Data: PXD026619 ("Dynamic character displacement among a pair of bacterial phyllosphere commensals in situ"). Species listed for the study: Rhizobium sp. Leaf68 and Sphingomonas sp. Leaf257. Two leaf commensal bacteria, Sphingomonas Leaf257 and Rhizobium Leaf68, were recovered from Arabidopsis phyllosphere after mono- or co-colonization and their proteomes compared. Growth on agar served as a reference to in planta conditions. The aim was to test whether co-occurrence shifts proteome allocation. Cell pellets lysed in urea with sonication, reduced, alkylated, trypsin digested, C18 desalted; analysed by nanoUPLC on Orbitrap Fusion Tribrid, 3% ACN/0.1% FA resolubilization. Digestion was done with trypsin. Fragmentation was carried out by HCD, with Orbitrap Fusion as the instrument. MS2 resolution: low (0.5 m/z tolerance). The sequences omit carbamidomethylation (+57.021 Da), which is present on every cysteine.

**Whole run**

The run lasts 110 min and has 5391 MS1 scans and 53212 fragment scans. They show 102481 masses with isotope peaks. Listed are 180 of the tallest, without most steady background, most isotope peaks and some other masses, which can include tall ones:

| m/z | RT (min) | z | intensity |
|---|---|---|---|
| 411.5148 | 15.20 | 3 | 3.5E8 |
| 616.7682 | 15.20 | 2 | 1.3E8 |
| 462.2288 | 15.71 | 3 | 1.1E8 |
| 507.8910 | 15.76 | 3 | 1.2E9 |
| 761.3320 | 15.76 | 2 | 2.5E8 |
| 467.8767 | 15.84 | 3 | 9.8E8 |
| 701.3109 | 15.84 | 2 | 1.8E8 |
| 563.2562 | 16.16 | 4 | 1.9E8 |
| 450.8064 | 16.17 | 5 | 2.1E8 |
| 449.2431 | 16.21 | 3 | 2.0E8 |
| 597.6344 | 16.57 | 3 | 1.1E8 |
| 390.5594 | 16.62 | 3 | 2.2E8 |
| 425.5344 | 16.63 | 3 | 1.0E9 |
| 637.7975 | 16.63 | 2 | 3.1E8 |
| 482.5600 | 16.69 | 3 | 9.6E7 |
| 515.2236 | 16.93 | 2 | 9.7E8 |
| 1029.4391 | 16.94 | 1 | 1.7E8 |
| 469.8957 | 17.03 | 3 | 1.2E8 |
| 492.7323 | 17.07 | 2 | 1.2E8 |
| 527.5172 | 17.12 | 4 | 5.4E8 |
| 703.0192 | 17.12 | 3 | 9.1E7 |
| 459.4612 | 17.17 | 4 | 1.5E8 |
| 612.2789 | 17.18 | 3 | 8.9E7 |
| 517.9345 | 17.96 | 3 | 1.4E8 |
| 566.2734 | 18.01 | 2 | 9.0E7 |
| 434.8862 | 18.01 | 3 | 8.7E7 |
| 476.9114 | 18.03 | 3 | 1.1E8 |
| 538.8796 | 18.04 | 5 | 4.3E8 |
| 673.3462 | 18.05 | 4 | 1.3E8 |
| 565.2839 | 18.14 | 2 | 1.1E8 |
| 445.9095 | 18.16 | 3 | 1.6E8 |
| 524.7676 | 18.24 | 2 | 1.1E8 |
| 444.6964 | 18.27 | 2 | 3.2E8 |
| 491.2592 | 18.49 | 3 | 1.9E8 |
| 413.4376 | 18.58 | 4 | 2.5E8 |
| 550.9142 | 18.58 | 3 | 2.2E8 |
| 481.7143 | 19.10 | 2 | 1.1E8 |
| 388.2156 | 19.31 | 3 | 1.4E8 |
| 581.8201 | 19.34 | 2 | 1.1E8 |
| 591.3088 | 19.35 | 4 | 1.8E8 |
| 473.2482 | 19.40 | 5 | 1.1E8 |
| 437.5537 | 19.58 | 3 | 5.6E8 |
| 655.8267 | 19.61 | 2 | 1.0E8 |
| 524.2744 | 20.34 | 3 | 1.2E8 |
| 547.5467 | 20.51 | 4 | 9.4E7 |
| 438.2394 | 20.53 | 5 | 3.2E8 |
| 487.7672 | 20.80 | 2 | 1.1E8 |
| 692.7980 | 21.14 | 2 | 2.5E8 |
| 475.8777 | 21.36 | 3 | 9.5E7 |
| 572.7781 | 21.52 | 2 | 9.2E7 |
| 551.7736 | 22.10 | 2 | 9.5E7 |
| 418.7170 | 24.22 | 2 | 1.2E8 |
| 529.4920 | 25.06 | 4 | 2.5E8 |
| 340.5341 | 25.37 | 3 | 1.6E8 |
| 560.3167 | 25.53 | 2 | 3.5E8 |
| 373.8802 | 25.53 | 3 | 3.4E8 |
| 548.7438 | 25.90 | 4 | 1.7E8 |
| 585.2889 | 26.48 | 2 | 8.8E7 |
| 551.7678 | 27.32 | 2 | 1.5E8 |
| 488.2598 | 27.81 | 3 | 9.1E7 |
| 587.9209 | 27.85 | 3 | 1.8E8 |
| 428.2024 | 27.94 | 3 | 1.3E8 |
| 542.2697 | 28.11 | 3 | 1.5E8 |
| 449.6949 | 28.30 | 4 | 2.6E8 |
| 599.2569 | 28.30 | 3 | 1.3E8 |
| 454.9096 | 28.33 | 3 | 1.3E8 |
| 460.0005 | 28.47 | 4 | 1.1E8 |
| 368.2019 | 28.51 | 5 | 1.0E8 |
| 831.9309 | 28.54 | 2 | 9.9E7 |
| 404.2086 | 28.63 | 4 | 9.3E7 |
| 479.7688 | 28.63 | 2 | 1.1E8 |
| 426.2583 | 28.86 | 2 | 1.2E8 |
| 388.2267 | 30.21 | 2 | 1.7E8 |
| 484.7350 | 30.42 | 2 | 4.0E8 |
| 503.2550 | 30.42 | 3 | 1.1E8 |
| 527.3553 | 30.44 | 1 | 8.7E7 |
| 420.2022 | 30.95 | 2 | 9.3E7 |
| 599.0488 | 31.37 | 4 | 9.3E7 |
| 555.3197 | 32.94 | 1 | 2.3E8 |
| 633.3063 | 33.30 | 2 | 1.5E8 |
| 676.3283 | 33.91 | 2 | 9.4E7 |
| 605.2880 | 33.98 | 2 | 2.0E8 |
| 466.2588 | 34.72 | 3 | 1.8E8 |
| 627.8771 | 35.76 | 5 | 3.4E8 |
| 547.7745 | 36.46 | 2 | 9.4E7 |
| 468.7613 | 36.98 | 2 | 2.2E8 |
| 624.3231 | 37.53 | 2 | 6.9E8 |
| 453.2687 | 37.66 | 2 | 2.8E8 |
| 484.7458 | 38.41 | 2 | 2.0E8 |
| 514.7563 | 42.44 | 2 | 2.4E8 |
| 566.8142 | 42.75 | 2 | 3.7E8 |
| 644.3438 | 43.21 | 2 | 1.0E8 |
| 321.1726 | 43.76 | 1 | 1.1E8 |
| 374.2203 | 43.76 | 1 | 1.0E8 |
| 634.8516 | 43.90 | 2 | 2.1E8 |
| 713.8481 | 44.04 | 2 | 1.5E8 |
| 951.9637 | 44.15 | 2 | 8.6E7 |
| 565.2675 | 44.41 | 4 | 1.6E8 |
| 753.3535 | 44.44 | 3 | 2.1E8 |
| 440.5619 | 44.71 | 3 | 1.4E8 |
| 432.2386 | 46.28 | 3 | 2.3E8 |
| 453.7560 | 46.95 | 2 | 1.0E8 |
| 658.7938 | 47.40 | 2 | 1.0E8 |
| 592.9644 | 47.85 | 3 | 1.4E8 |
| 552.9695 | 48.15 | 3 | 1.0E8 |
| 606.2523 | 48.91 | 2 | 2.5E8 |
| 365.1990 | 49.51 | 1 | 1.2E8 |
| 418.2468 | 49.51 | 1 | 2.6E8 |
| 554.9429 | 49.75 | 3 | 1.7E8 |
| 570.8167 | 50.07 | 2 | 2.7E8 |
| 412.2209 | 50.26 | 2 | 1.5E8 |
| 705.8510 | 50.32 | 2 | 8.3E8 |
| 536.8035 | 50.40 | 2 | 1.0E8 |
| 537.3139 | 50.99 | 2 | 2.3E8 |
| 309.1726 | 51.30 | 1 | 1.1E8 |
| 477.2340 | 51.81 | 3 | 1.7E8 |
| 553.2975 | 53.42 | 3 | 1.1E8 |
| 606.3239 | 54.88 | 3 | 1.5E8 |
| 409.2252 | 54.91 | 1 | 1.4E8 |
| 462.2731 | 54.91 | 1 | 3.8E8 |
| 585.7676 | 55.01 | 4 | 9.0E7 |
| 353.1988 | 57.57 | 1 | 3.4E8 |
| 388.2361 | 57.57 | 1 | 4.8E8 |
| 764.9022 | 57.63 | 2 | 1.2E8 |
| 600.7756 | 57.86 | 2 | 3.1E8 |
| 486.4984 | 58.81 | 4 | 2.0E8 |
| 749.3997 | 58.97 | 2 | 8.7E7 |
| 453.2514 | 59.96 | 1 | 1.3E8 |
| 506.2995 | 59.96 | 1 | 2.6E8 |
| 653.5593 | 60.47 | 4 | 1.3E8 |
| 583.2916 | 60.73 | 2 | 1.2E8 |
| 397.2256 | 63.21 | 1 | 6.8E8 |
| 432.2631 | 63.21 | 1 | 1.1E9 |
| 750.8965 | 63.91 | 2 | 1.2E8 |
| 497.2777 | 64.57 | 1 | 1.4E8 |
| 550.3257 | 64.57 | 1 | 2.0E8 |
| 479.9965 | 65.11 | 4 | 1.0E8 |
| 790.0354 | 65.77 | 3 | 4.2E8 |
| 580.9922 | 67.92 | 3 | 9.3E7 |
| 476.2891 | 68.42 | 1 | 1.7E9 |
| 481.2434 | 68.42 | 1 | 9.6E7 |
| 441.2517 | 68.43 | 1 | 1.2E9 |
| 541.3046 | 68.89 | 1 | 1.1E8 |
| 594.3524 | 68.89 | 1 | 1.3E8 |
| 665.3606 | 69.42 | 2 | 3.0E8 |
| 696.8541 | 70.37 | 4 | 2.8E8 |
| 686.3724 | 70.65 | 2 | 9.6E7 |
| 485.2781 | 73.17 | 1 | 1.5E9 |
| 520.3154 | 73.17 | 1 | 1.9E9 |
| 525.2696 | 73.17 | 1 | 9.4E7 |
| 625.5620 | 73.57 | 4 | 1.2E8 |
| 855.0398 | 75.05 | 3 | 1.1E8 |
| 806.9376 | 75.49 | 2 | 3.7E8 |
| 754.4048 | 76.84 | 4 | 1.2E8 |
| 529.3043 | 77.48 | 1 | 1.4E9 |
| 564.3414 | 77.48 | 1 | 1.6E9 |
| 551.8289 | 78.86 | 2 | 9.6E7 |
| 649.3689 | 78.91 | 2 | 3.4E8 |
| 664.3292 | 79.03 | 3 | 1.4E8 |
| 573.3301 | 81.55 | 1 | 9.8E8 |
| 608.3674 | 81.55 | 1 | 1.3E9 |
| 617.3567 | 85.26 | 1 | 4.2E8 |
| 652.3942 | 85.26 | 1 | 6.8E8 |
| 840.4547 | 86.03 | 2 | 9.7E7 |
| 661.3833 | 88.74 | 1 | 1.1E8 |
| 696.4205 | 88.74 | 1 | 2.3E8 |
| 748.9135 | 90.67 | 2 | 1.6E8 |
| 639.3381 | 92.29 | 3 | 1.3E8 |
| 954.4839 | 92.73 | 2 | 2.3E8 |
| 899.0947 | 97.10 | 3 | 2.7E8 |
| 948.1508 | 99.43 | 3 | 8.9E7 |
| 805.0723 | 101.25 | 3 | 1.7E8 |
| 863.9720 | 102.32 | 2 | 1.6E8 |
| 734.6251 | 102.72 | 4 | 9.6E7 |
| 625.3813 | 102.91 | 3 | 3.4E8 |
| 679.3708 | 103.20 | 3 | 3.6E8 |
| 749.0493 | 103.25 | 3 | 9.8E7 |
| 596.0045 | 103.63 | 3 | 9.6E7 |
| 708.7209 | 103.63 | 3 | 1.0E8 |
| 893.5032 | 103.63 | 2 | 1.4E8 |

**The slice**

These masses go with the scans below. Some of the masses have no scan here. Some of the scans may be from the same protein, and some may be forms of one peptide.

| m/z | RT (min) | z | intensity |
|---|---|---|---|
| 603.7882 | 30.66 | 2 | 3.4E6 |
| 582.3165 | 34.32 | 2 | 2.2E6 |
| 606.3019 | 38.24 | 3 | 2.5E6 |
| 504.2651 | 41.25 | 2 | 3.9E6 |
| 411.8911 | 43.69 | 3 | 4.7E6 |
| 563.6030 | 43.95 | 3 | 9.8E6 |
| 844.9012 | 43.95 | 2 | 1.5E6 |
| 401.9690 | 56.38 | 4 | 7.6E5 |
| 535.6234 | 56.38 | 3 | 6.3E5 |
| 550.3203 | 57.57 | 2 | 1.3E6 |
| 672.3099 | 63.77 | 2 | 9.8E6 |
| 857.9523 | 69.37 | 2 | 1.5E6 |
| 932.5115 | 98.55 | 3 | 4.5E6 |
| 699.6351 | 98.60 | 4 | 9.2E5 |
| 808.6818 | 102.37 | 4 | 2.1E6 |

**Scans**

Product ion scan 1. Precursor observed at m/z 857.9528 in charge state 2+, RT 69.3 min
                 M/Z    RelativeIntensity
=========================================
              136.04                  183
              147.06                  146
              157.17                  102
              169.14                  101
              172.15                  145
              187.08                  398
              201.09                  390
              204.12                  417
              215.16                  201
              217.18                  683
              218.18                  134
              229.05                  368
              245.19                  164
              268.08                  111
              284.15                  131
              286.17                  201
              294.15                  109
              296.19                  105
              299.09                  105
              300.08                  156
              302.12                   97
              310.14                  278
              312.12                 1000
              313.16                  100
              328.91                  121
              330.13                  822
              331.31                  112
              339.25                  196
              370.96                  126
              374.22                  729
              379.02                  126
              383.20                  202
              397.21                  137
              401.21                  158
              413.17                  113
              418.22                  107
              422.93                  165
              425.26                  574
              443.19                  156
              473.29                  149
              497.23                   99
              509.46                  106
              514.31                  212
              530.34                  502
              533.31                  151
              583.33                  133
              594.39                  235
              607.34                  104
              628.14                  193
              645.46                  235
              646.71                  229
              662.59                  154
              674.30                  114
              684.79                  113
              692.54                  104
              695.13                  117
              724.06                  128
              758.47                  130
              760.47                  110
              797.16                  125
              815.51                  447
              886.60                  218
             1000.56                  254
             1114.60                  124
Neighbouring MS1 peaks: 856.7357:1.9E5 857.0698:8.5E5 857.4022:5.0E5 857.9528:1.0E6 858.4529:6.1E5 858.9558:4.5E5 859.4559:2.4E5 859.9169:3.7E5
Assigned peaks:
| m/z | ion |
|---|---|
| 147.06 | y1 |
| 187.08 | y2-NH3 |
| 201.09 | a2 |
| 204.12 | y2 |
| 229.05 | b2 |
| 302.12 | a3 |
| 312.12 | b3-H2O |
| 330.13 | b3 |
| 374.22 | y4 |
| 425.26 | b4-H2O |
| 443.19 | b4 |
| 473.29 | y5 |
| 514.31 | b5 |
| 530.34 | y6 |
| 583.33 | b6-H2O |
| 645.46 | y7 |
| 758.47 | y8 |
| 815.51 | y9 |
| 886.60 | y10 |
| 1000.56 | y11 |
| 1114.60 | y12 |
Possible peptides:
- DLTIASNNAGIDGVGLGK	99%
Source protein: CoA transferase subunit A (HKX05_18710, A0A7Y7UQX7, Sphingomonas sanguinis)

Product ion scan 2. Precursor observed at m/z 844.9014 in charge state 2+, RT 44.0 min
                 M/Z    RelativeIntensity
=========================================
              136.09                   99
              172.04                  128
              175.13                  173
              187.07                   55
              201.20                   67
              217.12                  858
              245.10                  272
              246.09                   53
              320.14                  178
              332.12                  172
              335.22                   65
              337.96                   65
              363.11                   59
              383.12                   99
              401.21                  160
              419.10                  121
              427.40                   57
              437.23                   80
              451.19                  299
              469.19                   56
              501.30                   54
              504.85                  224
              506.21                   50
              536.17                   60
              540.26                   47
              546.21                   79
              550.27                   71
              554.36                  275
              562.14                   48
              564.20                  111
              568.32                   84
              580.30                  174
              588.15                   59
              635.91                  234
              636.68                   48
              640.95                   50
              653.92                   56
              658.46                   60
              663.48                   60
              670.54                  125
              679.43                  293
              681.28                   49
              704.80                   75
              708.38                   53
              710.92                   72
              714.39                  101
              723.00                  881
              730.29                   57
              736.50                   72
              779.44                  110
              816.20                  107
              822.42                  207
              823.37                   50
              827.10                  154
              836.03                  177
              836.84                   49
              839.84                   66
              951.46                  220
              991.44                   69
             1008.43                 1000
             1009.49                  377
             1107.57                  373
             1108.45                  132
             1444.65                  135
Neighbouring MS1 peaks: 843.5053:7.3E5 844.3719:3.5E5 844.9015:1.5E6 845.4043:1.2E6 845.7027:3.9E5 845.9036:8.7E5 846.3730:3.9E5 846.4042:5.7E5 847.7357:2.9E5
Assigned peaks:
| m/z | ion |
|---|---|
| 136.09 | Y immonium |
| 175.13 | y1 |
| 217.12 | a2 |
| 245.10 | b2 |
| 332.12 | b3 |
| 401.21 | b4-H2O |
| 419.10 | b4 |
| 451.19 | y3 |
| 504.85 | y8^2 |
| 554.36 | y9^2 or a5 |
| 564.20 | b5-H2O |
| 580.30 | y4 |
| 635.91 | y10^2 |
| 670.54 | y11-H2O^2 |
| 679.43 | y11^2 |
| 681.28 | b6 |
| 708.38 | y5 |
| 723.00 | y12^2 |
| 779.44 | y13^2 |
| 822.42 | y6 |
| 823.37 | y6+i |
| 836.03 | p-H2O^2 |
| 951.46 | y7 |
| 991.44 | y8-NH3 |
| 1008.43 | y8 |
| 1009.49 | y8+i |
| 1107.57 | y9 |
| 1108.45 | y9+i |
| 1444.65 | y12 |
Possible peptides:
- MISSYVGENKEFER	99%
Source protein: CoA transferase subunit A (HKX05_18710, A0A7Y7UQX7, Sphingomonas sanguinis)

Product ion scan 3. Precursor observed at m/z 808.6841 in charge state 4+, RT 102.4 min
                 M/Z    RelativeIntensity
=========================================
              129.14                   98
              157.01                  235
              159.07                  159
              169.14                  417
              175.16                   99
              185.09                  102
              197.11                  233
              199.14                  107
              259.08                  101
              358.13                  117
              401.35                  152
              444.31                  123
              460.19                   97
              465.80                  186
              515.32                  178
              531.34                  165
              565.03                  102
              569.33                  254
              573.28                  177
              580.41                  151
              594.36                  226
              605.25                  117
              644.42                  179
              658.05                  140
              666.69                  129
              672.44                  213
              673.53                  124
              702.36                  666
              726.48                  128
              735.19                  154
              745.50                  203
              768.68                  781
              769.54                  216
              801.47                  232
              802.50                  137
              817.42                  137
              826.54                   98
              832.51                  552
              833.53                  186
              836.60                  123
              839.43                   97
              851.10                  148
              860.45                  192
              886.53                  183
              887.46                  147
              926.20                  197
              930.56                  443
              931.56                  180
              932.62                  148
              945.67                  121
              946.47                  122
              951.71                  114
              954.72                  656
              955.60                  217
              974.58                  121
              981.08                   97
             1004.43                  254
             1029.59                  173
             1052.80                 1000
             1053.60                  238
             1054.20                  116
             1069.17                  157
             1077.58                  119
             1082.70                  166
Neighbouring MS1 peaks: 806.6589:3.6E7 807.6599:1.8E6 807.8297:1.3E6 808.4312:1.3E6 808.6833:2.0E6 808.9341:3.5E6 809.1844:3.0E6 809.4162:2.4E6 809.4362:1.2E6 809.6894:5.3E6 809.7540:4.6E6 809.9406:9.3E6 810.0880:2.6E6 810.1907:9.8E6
Assigned peaks:
| m/z | ion |
|---|---|
| 175.16 | y1 |
| 444.31 | b4 |
| 573.28 | b5 |
| 672.44 | b6 |
| 673.53 | b6+i |
| 702.36 | y19^3 |
| 735.19 | b14^2 or y20^3 |
| 801.47 | b7 |
| 802.50 | b7+i |
| 832.51 | y7 |
| 833.53 | y7+i |
| 926.20 | y16^2 |
| 930.56 | b8 or y25^3 |
| 945.67 | y8 |
| 954.72 | y17^2 |
| 1004.43 | y18^2 |
| 1029.59 | b9 |
| 1052.80 | y19^2 |
| 1082.70 | y9 |
Possible peptides:
- ICVAEVEEVVPVGSLDPDQIHLPGIYVKR	99%
Source protein: CoA transferase subunit A (HKX05_18710, A0A7Y7UQX7, Sphingomonas sanguinis)

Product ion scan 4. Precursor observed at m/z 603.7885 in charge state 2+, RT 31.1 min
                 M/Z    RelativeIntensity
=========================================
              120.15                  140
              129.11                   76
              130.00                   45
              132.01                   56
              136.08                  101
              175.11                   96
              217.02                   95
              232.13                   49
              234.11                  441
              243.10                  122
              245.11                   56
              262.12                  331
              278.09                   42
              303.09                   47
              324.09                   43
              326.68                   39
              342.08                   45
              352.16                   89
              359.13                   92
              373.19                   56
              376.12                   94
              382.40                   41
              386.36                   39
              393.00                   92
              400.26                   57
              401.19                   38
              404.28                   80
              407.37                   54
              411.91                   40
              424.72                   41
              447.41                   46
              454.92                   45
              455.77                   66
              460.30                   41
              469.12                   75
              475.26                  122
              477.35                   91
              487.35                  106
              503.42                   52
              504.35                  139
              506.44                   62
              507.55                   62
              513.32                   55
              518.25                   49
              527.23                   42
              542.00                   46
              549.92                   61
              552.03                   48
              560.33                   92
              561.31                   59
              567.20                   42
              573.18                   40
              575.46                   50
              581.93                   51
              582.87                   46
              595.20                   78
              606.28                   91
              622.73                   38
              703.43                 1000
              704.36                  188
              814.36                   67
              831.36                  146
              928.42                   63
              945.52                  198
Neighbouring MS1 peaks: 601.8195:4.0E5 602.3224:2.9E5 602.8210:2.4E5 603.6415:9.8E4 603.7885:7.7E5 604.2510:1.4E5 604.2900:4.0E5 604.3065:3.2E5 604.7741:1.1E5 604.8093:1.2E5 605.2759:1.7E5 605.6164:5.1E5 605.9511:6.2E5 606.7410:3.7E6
Assigned peaks:
| m/z | ion |
|---|---|
| 120.15 | F immonium |
| 175.11 | y1 |
| 232.13 | y2 |
| 234.11 | a2 |
| 245.11 | b2-NH3 |
| 262.12 | b2 |
| 303.09 | y3 |
| 352.16 | y7^2 |
| 359.13 | b3-NH3 |
| 376.12 | b3 |
| 404.28 | y4 |
| 475.26 | y5 |
| 504.35 | b4 |
| 606.28 | y6 |
| 703.43 | y7 |
| 704.36 | y7+i |
| 814.36 | y8-NH3 |
| 831.36 | y8 |
| 928.42 | y9-NH3 |
| 945.52 | y9 |
Possible peptides:
- NFNQPMATAGR	99%
Source protein: CoA transferase subunit A (HKX05_18710, A0A7Y7UQX7, Sphingomonas sanguinis)

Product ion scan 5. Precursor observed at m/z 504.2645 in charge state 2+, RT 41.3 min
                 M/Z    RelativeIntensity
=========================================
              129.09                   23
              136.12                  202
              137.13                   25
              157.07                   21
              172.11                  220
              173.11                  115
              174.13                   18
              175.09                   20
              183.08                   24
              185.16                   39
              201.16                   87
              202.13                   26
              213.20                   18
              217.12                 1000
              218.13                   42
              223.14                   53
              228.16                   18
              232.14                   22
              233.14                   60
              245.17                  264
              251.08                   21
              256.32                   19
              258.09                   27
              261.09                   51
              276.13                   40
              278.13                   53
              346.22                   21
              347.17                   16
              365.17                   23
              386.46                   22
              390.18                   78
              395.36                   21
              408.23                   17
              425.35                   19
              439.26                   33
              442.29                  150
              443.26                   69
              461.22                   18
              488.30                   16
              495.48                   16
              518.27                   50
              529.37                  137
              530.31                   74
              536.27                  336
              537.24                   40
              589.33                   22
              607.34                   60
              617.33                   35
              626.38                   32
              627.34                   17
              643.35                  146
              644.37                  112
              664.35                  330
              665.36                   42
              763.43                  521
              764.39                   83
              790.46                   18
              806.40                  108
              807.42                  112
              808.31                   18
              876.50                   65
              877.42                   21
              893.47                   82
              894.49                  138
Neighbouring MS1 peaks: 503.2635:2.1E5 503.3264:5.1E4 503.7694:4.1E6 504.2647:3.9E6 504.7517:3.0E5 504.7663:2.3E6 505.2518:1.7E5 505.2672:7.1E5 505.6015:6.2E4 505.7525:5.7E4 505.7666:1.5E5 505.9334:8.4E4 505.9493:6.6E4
Assigned peaks:
| m/z | ion |
|---|---|
| 129.09 | y1-H2O |
| 136.12 | Y immonium |
| 217.12 | a2 |
| 245.17 | b2 |
| 258.09 | y2-H2O |
| 276.13 | y2 |
| 439.26 | y3 |
| 518.27 | y4-H2O |
| 536.27 | y4 |
| 537.24 | y4+i |
| 589.33 | y5-H2O |
| 607.34 | y5 |
| 664.35 | y6 |
| 665.36 | y6+i |
| 763.43 | y7 |
| 764.39 | y7+i |
| 876.50 | y8 |
| 877.42 | y8+i |
Possible peptides:
- MIVGAPYEK	99%
Source protein: CoA transferase subunit A (HKX05_18710, A0A7Y7UQX7, Sphingomonas sanguinis)

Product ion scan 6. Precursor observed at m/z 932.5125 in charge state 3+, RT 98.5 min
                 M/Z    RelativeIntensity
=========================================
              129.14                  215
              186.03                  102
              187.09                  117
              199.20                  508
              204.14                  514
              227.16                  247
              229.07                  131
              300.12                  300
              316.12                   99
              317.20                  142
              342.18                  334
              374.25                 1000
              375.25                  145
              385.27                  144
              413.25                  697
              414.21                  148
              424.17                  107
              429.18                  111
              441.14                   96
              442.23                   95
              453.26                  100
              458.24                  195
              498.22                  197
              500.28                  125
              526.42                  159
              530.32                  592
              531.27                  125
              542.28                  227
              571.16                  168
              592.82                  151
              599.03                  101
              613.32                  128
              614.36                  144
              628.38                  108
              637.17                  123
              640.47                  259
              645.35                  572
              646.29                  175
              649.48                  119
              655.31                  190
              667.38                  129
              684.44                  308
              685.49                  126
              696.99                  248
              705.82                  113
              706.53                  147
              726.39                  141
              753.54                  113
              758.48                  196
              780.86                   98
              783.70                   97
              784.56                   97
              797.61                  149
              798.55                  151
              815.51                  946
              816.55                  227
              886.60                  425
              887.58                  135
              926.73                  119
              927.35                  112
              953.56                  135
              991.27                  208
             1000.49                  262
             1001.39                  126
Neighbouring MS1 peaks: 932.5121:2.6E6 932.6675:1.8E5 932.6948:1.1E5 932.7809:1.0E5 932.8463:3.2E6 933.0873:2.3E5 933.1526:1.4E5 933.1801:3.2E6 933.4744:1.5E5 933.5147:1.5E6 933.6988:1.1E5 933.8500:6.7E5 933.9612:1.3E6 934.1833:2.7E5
Relative to scan 1, the neutral mass is about 1080.62 Da heavier. Shared peaks include scan 1's y2, y4, y6, y7, y8, y9, y10 and y11.
Assigned peaks:
| m/z | ion |
|---|---|
| 129.14 | y1-H2O |
| 187.09 | y2-NH3 |
| 199.20 | a2 |
| 204.14 | y2 |
| 227.16 | b2 |
| 317.20 | y3 |
| 342.18 | b3 |
| 374.25 | y4 |
| 375.25 | y4+i |
| 385.27 | a4 |
| 413.25 | b4 |
| 414.21 | b4+i |
| 526.42 | b5 |
| 530.32 | y6 |
| 531.27 | y6+i |
| 599.03 | b12^2 |
| 645.35 | y7 |
| 646.29 | y7+i |
| 655.31 | b6 or b13^2 |
| 705.82 | b14^2 |
| 726.39 | b7 |
| 753.54 | b15-H2O^2 |
| 758.48 | y8 |
| 815.51 | y9 |
| 816.55 | y9+i |
| 886.60 | y10 |
| 887.58 | y10+i |
| 926.73 | p-H2O^3 |
| 953.56 | b10 |
| 991.27 | b20^2 or y21-H2O^2 |
| 1000.49 | y11 |
| 1001.39 | y11+i |
Possible peptides:
- LIDAIEAAGVKDLTIASNNAGIDGVGLGK	99%
Source protein: CoA transferase subunit A (HKX05_18710, A0A7Y7UQX7, Sphingomonas sanguinis)

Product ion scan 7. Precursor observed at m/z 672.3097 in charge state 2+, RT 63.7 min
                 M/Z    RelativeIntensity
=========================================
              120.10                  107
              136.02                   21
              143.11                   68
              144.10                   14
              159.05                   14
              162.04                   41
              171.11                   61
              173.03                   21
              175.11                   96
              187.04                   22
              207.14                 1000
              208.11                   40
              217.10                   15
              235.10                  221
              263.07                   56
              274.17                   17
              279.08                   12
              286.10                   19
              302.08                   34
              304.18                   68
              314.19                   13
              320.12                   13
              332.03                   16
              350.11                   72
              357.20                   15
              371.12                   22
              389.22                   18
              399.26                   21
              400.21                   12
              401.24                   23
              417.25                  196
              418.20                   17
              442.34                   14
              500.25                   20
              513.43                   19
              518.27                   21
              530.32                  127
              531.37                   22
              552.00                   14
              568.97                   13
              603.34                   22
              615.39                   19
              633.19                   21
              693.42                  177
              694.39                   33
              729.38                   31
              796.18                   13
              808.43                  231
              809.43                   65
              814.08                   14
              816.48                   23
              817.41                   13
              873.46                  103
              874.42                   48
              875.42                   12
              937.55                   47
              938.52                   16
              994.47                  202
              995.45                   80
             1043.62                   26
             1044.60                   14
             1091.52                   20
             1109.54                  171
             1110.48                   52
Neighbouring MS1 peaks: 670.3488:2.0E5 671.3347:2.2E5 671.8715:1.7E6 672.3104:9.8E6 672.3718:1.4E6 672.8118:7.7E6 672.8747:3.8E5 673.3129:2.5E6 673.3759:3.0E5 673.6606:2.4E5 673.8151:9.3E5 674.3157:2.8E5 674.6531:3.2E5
Assigned peaks:
| m/z | ion |
|---|---|
| 120.10 | F immonium |
| 136.02 | Y immonium |
| 175.11 | y1 |
| 207.14 | a2 |
| 235.10 | b2 |
| 304.18 | y2 |
| 350.11 | b3 |
| 399.26 | y3-H2O |
| 417.25 | y3 |
| 418.20 | y3+i |
| 518.27 | b5-H2O |
| 530.32 | y4 |
| 531.37 | y4+i |
| 633.19 | b6-H2O |
| 693.42 | y5 |
| 694.39 | y5+i |
| 808.43 | y6 |
| 809.43 | y6+i |
| 937.55 | y7 |
| 938.52 | y7+i |
| 994.47 | y8 |
| 995.45 | y8+i |
| 1109.54 | y9 |
| 1110.48 | y9+i |
Possible peptides:
- SFDGEDYILER	99%
Source protein: CoA transferase subunit A (HKX05_18710, A0A7Y7UQX7, Sphingomonas sanguinis)

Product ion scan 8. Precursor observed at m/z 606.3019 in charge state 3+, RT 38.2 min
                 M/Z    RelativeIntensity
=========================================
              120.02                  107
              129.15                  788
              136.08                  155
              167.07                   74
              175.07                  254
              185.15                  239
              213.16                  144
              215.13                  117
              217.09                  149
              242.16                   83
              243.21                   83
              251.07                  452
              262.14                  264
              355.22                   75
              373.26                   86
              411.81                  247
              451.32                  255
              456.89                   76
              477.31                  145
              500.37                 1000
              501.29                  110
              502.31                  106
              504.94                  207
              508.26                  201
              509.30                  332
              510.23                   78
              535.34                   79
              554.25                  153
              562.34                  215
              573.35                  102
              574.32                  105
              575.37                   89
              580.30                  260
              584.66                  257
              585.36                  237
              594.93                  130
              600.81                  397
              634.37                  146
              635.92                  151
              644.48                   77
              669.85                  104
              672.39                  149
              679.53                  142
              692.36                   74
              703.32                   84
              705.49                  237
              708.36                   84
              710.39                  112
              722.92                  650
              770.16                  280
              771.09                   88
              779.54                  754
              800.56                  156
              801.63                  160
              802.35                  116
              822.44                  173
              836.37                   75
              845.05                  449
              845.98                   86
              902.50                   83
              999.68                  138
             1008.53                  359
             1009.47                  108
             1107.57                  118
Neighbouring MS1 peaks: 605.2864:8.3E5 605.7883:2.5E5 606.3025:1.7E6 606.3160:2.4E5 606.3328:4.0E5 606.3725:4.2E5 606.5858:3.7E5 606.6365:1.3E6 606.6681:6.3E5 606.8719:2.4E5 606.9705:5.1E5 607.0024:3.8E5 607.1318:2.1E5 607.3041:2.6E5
Against scan 2, the neutral mass is about 128.10 Da heavier. The peaks in common include that scan's y6, y8, y8^2, y9, y10^2, y11^2, y12^2 and y13^2. Shifted by that mass: scan 2's b2 to 373.26 (b3 here).
Assigned peaks:
| m/z | ion |
|---|---|
| 120.02 | F immonium |
| 136.08 | Y immonium |
| 175.07 | y1 |
| 242.16 | b2-H2O |
| 355.22 | b3-H2O |
| 373.26 | b3 |
| 411.81 | y6^2 |
| 451.32 | y3 |
| 504.94 | y8^2 |
| 554.25 | y9^2 |
| 562.34 | y4-H2O |
| 580.30 | y4 |
| 635.92 | y10^2 |
| 679.53 | y11^2 |
| 692.36 | b6-H2O |
| 708.36 | y5 |
| 710.39 | b6 |
| 722.92 | y12^2 |
| 779.54 | y13^2 |
| 822.44 | y6 |
| 845.05 | y14^2 |
| 1008.53 | y8 |
| 1009.47 | y8+i |
| 1107.57 | y9 |
Possible peptides:
- KMISSYVGENKEFER	99%
Source protein: CoA transferase subunit A (HKX05_18710, A0A7Y7UQX7, Sphingomonas sanguinis)

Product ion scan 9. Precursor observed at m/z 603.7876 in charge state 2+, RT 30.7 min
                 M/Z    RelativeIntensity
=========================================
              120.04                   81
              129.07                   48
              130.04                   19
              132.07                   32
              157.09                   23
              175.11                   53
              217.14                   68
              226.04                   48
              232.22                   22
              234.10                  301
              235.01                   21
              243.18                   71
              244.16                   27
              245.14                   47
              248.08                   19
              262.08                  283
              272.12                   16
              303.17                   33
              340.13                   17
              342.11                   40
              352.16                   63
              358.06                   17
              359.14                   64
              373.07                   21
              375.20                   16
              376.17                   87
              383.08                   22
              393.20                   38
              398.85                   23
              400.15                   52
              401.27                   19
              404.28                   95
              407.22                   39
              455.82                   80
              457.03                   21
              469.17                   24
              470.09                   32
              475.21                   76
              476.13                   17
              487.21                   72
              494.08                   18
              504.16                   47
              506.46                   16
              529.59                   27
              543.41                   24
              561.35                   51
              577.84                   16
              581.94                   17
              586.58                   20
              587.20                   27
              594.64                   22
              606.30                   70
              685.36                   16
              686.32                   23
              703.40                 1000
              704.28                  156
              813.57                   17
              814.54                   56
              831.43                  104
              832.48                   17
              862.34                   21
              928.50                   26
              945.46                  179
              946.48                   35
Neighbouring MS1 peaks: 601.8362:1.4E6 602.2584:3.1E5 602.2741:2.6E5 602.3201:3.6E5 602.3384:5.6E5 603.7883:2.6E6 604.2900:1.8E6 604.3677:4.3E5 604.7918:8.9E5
Same precursor as scan 4 and at about the same time. The peaks in common include scan 4's y3, y4, y5, y6, y7, y7^2, y8 and y9.
Assigned peaks:
| m/z | ion |
|---|---|
| 120.04 | F immonium |
| 157.09 | y1-H2O |
| 175.11 | y1 |
| 232.22 | y2 |
| 234.10 | a2 |
| 245.14 | b2-NH3 |
| 262.08 | b2 |
| 303.17 | y3 |
| 352.16 | y7^2 |
| 359.14 | b3-NH3 |
| 376.17 | b3 |
| 404.28 | y4 |
| 475.21 | y5 |
| 487.21 | b4-NH3 |
| 504.16 | b4 |
| 606.30 | y6 |
| 685.36 | y7-H2O |
| 686.32 | y7-NH3 |
| 703.40 | y7 |
| 704.28 | y7+i |
| 831.43 | y8 |
| 832.48 | y8+i |
| 928.50 | y9-NH3 |
| 945.46 | y9 |
| 946.48 | y9+i |
Possible peptides:
- NFNQPMATAGR	99%
Source protein: CoA transferase subunit A (HKX05_18710, A0A7Y7UQX7, Sphingomonas sanguinis)

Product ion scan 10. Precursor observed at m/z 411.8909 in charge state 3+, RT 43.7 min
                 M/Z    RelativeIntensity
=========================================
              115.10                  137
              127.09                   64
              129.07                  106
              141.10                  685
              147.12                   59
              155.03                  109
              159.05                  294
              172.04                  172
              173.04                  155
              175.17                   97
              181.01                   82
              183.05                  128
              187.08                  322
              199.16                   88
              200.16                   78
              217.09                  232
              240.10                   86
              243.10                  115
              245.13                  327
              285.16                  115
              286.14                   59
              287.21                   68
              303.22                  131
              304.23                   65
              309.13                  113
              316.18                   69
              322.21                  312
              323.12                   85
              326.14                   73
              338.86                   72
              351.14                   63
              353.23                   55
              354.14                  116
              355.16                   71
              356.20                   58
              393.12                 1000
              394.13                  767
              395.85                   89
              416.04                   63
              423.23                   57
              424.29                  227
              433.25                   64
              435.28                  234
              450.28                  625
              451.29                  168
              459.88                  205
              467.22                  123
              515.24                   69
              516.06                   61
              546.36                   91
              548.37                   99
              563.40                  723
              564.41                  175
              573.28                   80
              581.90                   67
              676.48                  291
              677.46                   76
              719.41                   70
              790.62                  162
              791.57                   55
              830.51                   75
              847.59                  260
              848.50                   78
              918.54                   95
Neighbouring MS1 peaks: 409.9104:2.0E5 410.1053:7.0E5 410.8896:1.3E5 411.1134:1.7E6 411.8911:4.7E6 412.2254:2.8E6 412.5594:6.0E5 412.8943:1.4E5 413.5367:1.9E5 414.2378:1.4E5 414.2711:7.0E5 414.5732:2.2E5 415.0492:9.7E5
Assigned peaks:
| m/z | ion |
|---|---|
| 129.07 | y1-H2O |
| 147.12 | y1 |
| 159.05 | a2 |
| 187.08 | b2 |
| 285.16 | y2-H2O |
| 303.22 | y2 |
| 316.18 | b3 |
| 338.86 | y5^2 |
| 393.12 | b8^2 |
| 395.85 | y6^2 |
| 424.29 | y7^2 |
| 433.25 | y3-NH3 |
| 450.28 | y3 |
| 451.29 | y3+i |
| 459.88 | y8^2 |
| 546.36 | y4-NH3 |
| 563.40 | y4 |
| 564.41 | y4+i |
| 581.90 | y10^2 |
| 676.48 | y5 |
| 677.46 | y5+i |
| 790.62 | y6 |
| 791.57 | y6+i |
| 830.51 | y7-NH3 |
| 847.59 | y7 |
| 848.50 | y7+i |
| 918.54 | y8 |
Possible peptides:
- ADEAGNLIFRK	99%
Source protein: CoA transferase subunit A (HKX05_18710, A0A7Y7UQX7, Sphingomonas sanguinis)

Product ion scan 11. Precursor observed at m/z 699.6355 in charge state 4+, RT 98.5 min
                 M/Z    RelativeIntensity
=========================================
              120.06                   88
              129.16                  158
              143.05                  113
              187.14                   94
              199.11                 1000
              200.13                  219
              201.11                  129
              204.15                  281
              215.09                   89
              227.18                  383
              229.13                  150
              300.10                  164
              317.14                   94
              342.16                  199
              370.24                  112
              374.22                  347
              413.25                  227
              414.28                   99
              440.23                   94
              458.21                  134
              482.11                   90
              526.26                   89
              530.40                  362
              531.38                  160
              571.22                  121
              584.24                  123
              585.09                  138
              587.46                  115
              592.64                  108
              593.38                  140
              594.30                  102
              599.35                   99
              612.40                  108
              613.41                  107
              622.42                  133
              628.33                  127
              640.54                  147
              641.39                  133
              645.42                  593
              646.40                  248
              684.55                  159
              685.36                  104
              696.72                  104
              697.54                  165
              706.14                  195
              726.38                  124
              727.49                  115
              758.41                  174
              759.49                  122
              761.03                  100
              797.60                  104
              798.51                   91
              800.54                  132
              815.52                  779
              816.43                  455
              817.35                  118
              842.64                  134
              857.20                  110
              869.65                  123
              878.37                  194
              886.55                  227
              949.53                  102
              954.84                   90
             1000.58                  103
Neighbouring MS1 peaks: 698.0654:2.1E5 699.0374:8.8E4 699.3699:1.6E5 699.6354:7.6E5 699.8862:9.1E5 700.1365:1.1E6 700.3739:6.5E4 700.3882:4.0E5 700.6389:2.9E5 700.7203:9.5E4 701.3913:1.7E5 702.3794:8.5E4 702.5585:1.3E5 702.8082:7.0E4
The same neutral mass as scan 6, at another charge and at about the same time. Shared peaks include scan 6's y3, y4, y6, y7, y8, y9, y10 and y11.
Assigned peaks:
| m/z | ion |
|---|---|
| 129.16 | y1-H2O |
| 187.14 | y2-NH3 |
| 199.11 | a2 |
| 204.15 | y2 |
| 227.18 | b2 |
| 317.14 | y3 |
| 342.16 | b3 |
| 374.22 | y4 |
| 413.25 | b4 |
| 526.26 | b5 |
| 530.40 | y6 |
| 531.38 | y6+i |
| 645.42 | y7 |
| 646.40 | y7+i |
| 706.14 | b14^2 |
| 726.38 | b7 |
| 758.41 | y8 |
| 800.54 | y17^2 |
| 815.52 | y9 |
| 816.43 | y9+i |
| 886.55 | y10 |
| 1000.58 | y11 |
Possible peptides:
- LIDAIEAAGVKDLTIASNNAGIDGVGLGK	99%
Source protein: CoA transferase subunit A (HKX05_18710, A0A7Y7UQX7, Sphingomonas sanguinis)

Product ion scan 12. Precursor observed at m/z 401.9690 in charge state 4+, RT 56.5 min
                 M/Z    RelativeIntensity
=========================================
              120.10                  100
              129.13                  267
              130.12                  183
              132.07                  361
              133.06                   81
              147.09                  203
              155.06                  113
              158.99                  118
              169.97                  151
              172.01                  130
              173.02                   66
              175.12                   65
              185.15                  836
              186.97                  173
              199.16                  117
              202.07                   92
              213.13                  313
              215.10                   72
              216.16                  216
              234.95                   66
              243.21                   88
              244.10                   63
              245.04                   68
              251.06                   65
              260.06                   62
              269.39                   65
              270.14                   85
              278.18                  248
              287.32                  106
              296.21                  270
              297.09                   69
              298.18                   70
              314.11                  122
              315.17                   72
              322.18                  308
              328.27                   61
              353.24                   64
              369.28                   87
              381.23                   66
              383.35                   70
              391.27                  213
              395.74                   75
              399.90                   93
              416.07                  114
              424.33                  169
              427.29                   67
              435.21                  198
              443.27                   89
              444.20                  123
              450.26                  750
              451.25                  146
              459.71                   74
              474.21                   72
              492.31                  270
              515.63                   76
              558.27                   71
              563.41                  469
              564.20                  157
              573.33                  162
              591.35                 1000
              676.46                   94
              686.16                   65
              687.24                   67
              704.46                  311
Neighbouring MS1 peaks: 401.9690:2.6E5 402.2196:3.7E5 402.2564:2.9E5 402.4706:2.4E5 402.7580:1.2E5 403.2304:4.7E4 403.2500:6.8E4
Against scan 10, this peptide measures about 371.20 Da heavier. Shared peaks include that scan's y1, y3, y4, y5, y6^2, y7^2 and y8^2. Shifted by that mass: that scan's b2 to 558.27 (b5 here), b3 to 687.24 (b6 here).
Assigned peaks:
| m/z | ion |
|---|---|
| 120.10 | F immonium |
| 129.13 | y1-H2O |
| 147.09 | y1 |
| 158.99 | W immonium |
| 216.16 | a2 |
| 395.74 | y6^2 |
| 424.33 | y7^2 |
| 443.27 | b4 |
| 450.26 | y3 |
| 451.25 | y3+i |
| 459.71 | y8^2 |
| 558.27 | b5 |
| 563.41 | y4 |
| 676.46 | y5 |
| 687.24 | b6 |
Possible peptides:
- GWKADEAGNLIFRK	99%
Source protein: CoA transferase subunit A (HKX05_18710, A0A7Y7UQX7, Sphingomonas sanguinis)

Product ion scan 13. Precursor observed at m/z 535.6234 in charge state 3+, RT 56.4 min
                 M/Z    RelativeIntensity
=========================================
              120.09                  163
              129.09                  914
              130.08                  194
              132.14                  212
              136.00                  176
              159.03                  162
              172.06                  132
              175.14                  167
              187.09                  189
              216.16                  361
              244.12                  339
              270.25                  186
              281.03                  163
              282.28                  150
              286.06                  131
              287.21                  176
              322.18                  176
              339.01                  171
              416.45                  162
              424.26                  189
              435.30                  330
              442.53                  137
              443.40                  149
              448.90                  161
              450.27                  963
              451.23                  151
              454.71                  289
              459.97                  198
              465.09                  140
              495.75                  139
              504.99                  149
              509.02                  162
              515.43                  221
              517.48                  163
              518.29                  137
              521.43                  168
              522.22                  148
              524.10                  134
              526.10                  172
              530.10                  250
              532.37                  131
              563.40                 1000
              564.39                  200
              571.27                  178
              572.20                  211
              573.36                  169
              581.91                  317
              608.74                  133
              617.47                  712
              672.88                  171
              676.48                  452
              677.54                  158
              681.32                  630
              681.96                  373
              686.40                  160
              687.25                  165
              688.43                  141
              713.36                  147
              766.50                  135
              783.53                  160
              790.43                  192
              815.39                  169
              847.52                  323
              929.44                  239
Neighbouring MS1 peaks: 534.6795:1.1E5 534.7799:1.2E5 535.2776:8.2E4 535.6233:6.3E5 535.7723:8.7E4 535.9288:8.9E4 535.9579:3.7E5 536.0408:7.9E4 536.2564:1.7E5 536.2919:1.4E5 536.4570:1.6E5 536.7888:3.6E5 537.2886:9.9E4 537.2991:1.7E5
Same neutral mass as scan 12, at another charge and at about the same time. The peaks in common include scan 12's b6, y3, y4, y5, y7^2 and y8^2.
Assigned peaks:
| m/z | ion |
|---|---|
| 120.09 | F immonium |
| 129.09 | y1-H2O |
| 159.03 | W immonium |
| 216.16 | a2 |
| 244.12 | b2 |
| 282.28 | y4^2 |
| 424.26 | y7^2 |
| 450.27 | y3 |
| 451.23 | y3+i |
| 459.97 | y8^2 |
| 563.40 | y4 |
| 564.39 | y4+i |
| 581.91 | y10^2 |
| 617.47 | y11^2 |
| 676.48 | y5 |
| 677.54 | y5+i |
| 681.32 | y12^2 |
| 687.25 | b6 |
| 790.43 | y6 |
| 815.39 | b8 |
| 847.52 | y7 |
| 929.44 | b9 |
Possible peptides:
- GWKADEAGNLIFRK	99%
Source protein: CoA transferase subunit A (HKX05_18710, A0A7Y7UQX7, Sphingomonas sanguinis)

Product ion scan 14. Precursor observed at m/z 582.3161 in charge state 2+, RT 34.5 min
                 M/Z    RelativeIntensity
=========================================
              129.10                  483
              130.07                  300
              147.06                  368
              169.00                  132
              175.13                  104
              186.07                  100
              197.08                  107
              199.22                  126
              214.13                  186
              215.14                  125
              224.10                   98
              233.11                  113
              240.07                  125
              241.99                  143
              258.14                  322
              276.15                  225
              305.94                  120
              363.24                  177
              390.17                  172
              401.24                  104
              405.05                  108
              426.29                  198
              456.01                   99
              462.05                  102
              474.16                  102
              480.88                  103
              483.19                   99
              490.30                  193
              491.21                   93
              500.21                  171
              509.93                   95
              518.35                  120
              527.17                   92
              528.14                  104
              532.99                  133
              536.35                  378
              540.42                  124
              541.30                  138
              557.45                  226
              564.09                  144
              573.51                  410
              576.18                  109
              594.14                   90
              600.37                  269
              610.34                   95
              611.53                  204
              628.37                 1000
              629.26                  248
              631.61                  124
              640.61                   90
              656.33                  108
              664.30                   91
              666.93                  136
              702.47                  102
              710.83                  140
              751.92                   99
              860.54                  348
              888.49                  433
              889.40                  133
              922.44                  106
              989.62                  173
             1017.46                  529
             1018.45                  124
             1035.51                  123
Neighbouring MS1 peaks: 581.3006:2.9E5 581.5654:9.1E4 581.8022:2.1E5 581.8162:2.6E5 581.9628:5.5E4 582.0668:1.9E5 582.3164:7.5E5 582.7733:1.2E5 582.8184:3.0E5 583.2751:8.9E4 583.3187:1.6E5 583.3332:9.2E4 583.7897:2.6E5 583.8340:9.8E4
Relative to scan 5, this peptide measures about 156.10 Da heavier. The peaks in common include that scan's y2, y4 and y6. Moved by the same mass: scan 5's b2 to 401.24 (b3 here).
Assigned peaks:
| m/z | ion |
|---|---|
| 129.10 | a1 |
| 147.06 | y1 |
| 258.14 | y2-H2O |
| 276.15 | y2 |
| 401.24 | b3 |
| 483.19 | b4-NH3 |
| 500.21 | b4 |
| 518.35 | y4-H2O |
| 536.35 | y4 |
| 557.45 | b5 |
| 573.51 | p-H2O^2 |
| 610.34 | b6-H2O |
| 628.37 | b6 |
| 629.26 | b6+i |
| 664.30 | y6 |
| 888.49 | b8 |
| 889.40 | b8+i |
| 1017.46 | b9 |
| 1018.45 | b9+i |
Possible peptides:
- RMIVGAPYEK	99%
Source protein: CoA transferase subunit A (HKX05_18710, A0A7Y7UQX7, Sphingomonas sanguinis)

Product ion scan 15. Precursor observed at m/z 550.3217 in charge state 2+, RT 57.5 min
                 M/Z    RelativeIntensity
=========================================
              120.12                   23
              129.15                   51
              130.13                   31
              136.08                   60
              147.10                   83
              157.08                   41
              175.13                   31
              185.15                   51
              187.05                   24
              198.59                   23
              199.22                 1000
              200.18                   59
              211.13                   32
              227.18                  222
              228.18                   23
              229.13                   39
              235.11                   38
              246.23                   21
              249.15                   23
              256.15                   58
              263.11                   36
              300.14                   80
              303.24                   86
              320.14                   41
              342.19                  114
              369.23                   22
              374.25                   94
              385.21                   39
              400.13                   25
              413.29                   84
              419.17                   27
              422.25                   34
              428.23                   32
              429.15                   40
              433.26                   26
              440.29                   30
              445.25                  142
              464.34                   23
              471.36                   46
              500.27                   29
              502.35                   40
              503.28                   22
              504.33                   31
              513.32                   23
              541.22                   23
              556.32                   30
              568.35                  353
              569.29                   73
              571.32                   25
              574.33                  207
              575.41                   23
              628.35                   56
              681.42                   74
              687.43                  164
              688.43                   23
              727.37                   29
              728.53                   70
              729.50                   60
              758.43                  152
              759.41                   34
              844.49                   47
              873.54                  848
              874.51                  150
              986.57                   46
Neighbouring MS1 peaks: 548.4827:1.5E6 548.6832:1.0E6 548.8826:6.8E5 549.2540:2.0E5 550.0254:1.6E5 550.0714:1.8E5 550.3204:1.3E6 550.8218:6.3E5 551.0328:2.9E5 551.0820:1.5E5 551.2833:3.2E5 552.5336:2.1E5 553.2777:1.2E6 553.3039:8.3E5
Against scan 11, the neutral mass is about 1695.88 Da lighter. The peaks in common include that scan's b2, b3 and b4.
Assigned peaks:
| m/z | ion |
|---|---|
| 129.15 | y1-H2O |
| 147.10 | y1 |
| 199.22 | a2 |
| 227.18 | b2 |
| 229.13 | y2-NH3 |
| 246.23 | y2 |
| 303.24 | y3 |
| 342.19 | b3 |
| 374.25 | y4 |
| 385.21 | a4 |
| 413.29 | b4 |
| 445.25 | y5 |
| 556.32 | y6-H2O |
| 574.33 | y6 |
| 575.41 | y6+i |
| 687.43 | y7 |
| 688.43 | y7+i |
| 758.43 | y8 |
| 759.41 | y8+i |
| 873.54 | y9 |
| 874.51 | y9+i |
| 986.57 | y10 |
Possible peptides:
- LIDAIEAAGVK	99%
Source protein: CoA transferase subunit A (HKX05_18710, A0A7Y7UQX7, Sphingomonas sanguinis)

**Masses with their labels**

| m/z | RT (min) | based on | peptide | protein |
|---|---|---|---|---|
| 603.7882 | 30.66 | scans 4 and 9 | NFNQPMATAGR | CoA transferase subunit A (A0A7Y7UQX7) |
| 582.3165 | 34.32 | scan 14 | RMIVGAPYEK | CoA transferase subunit A (A0A7Y7UQX7) |
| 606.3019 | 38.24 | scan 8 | KMISSYVGENKEFER | CoA transferase subunit A (A0A7Y7UQX7) |
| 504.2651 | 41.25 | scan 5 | MIVGAPYEK | CoA transferase subunit A (A0A7Y7UQX7) |
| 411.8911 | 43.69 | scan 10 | ADEAGNLIFRK | CoA transferase subunit A (A0A7Y7UQX7) |
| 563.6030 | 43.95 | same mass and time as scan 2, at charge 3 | MISSYVGENKEFER | CoA transferase subunit A (A0A7Y7UQX7) |
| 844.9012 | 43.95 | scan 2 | MISSYVGENKEFER | CoA transferase subunit A (A0A7Y7UQX7) |
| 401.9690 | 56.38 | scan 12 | GWKADEAGNLIFRK | CoA transferase subunit A (A0A7Y7UQX7) |
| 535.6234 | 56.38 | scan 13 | GWKADEAGNLIFRK | CoA transferase subunit A (A0A7Y7UQX7) |
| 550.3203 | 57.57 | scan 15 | LIDAIEAAGVK | CoA transferase subunit A (A0A7Y7UQX7) |
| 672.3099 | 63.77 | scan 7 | SFDGEDYILER | CoA transferase subunit A (A0A7Y7UQX7) |
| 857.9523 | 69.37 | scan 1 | DLTIASNNAGIDGVGLGK | CoA transferase subunit A (A0A7Y7UQX7) |
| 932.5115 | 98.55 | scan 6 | LIDAIEAAGVKDLTIASNNAGIDGVGLGK | CoA transferase subunit A (A0A7Y7UQX7) |
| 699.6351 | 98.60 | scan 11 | LIDAIEAAGVKDLTIASNNAGIDGVGLGK | CoA transferase subunit A (A0A7Y7UQX7) |
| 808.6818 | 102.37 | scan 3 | ICVAEVEEVVPVGSLDPDQIHLPGIYVKR | CoA transferase subunit A (A0A7Y7UQX7) |

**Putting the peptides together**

- Scans 1, 2, 3, 4, 5, 6, 7, 8, 9, 10, 11, 12, 13, 14 and 15: 12 peptides of CoA transferase subunit A (HKX05_18710, A0A7Y7UQX7, Sphingomonas sanguinis). These scans cover residues 36-64, 73-87, 136-146, 157-170 and 174-222 of its 233 residues.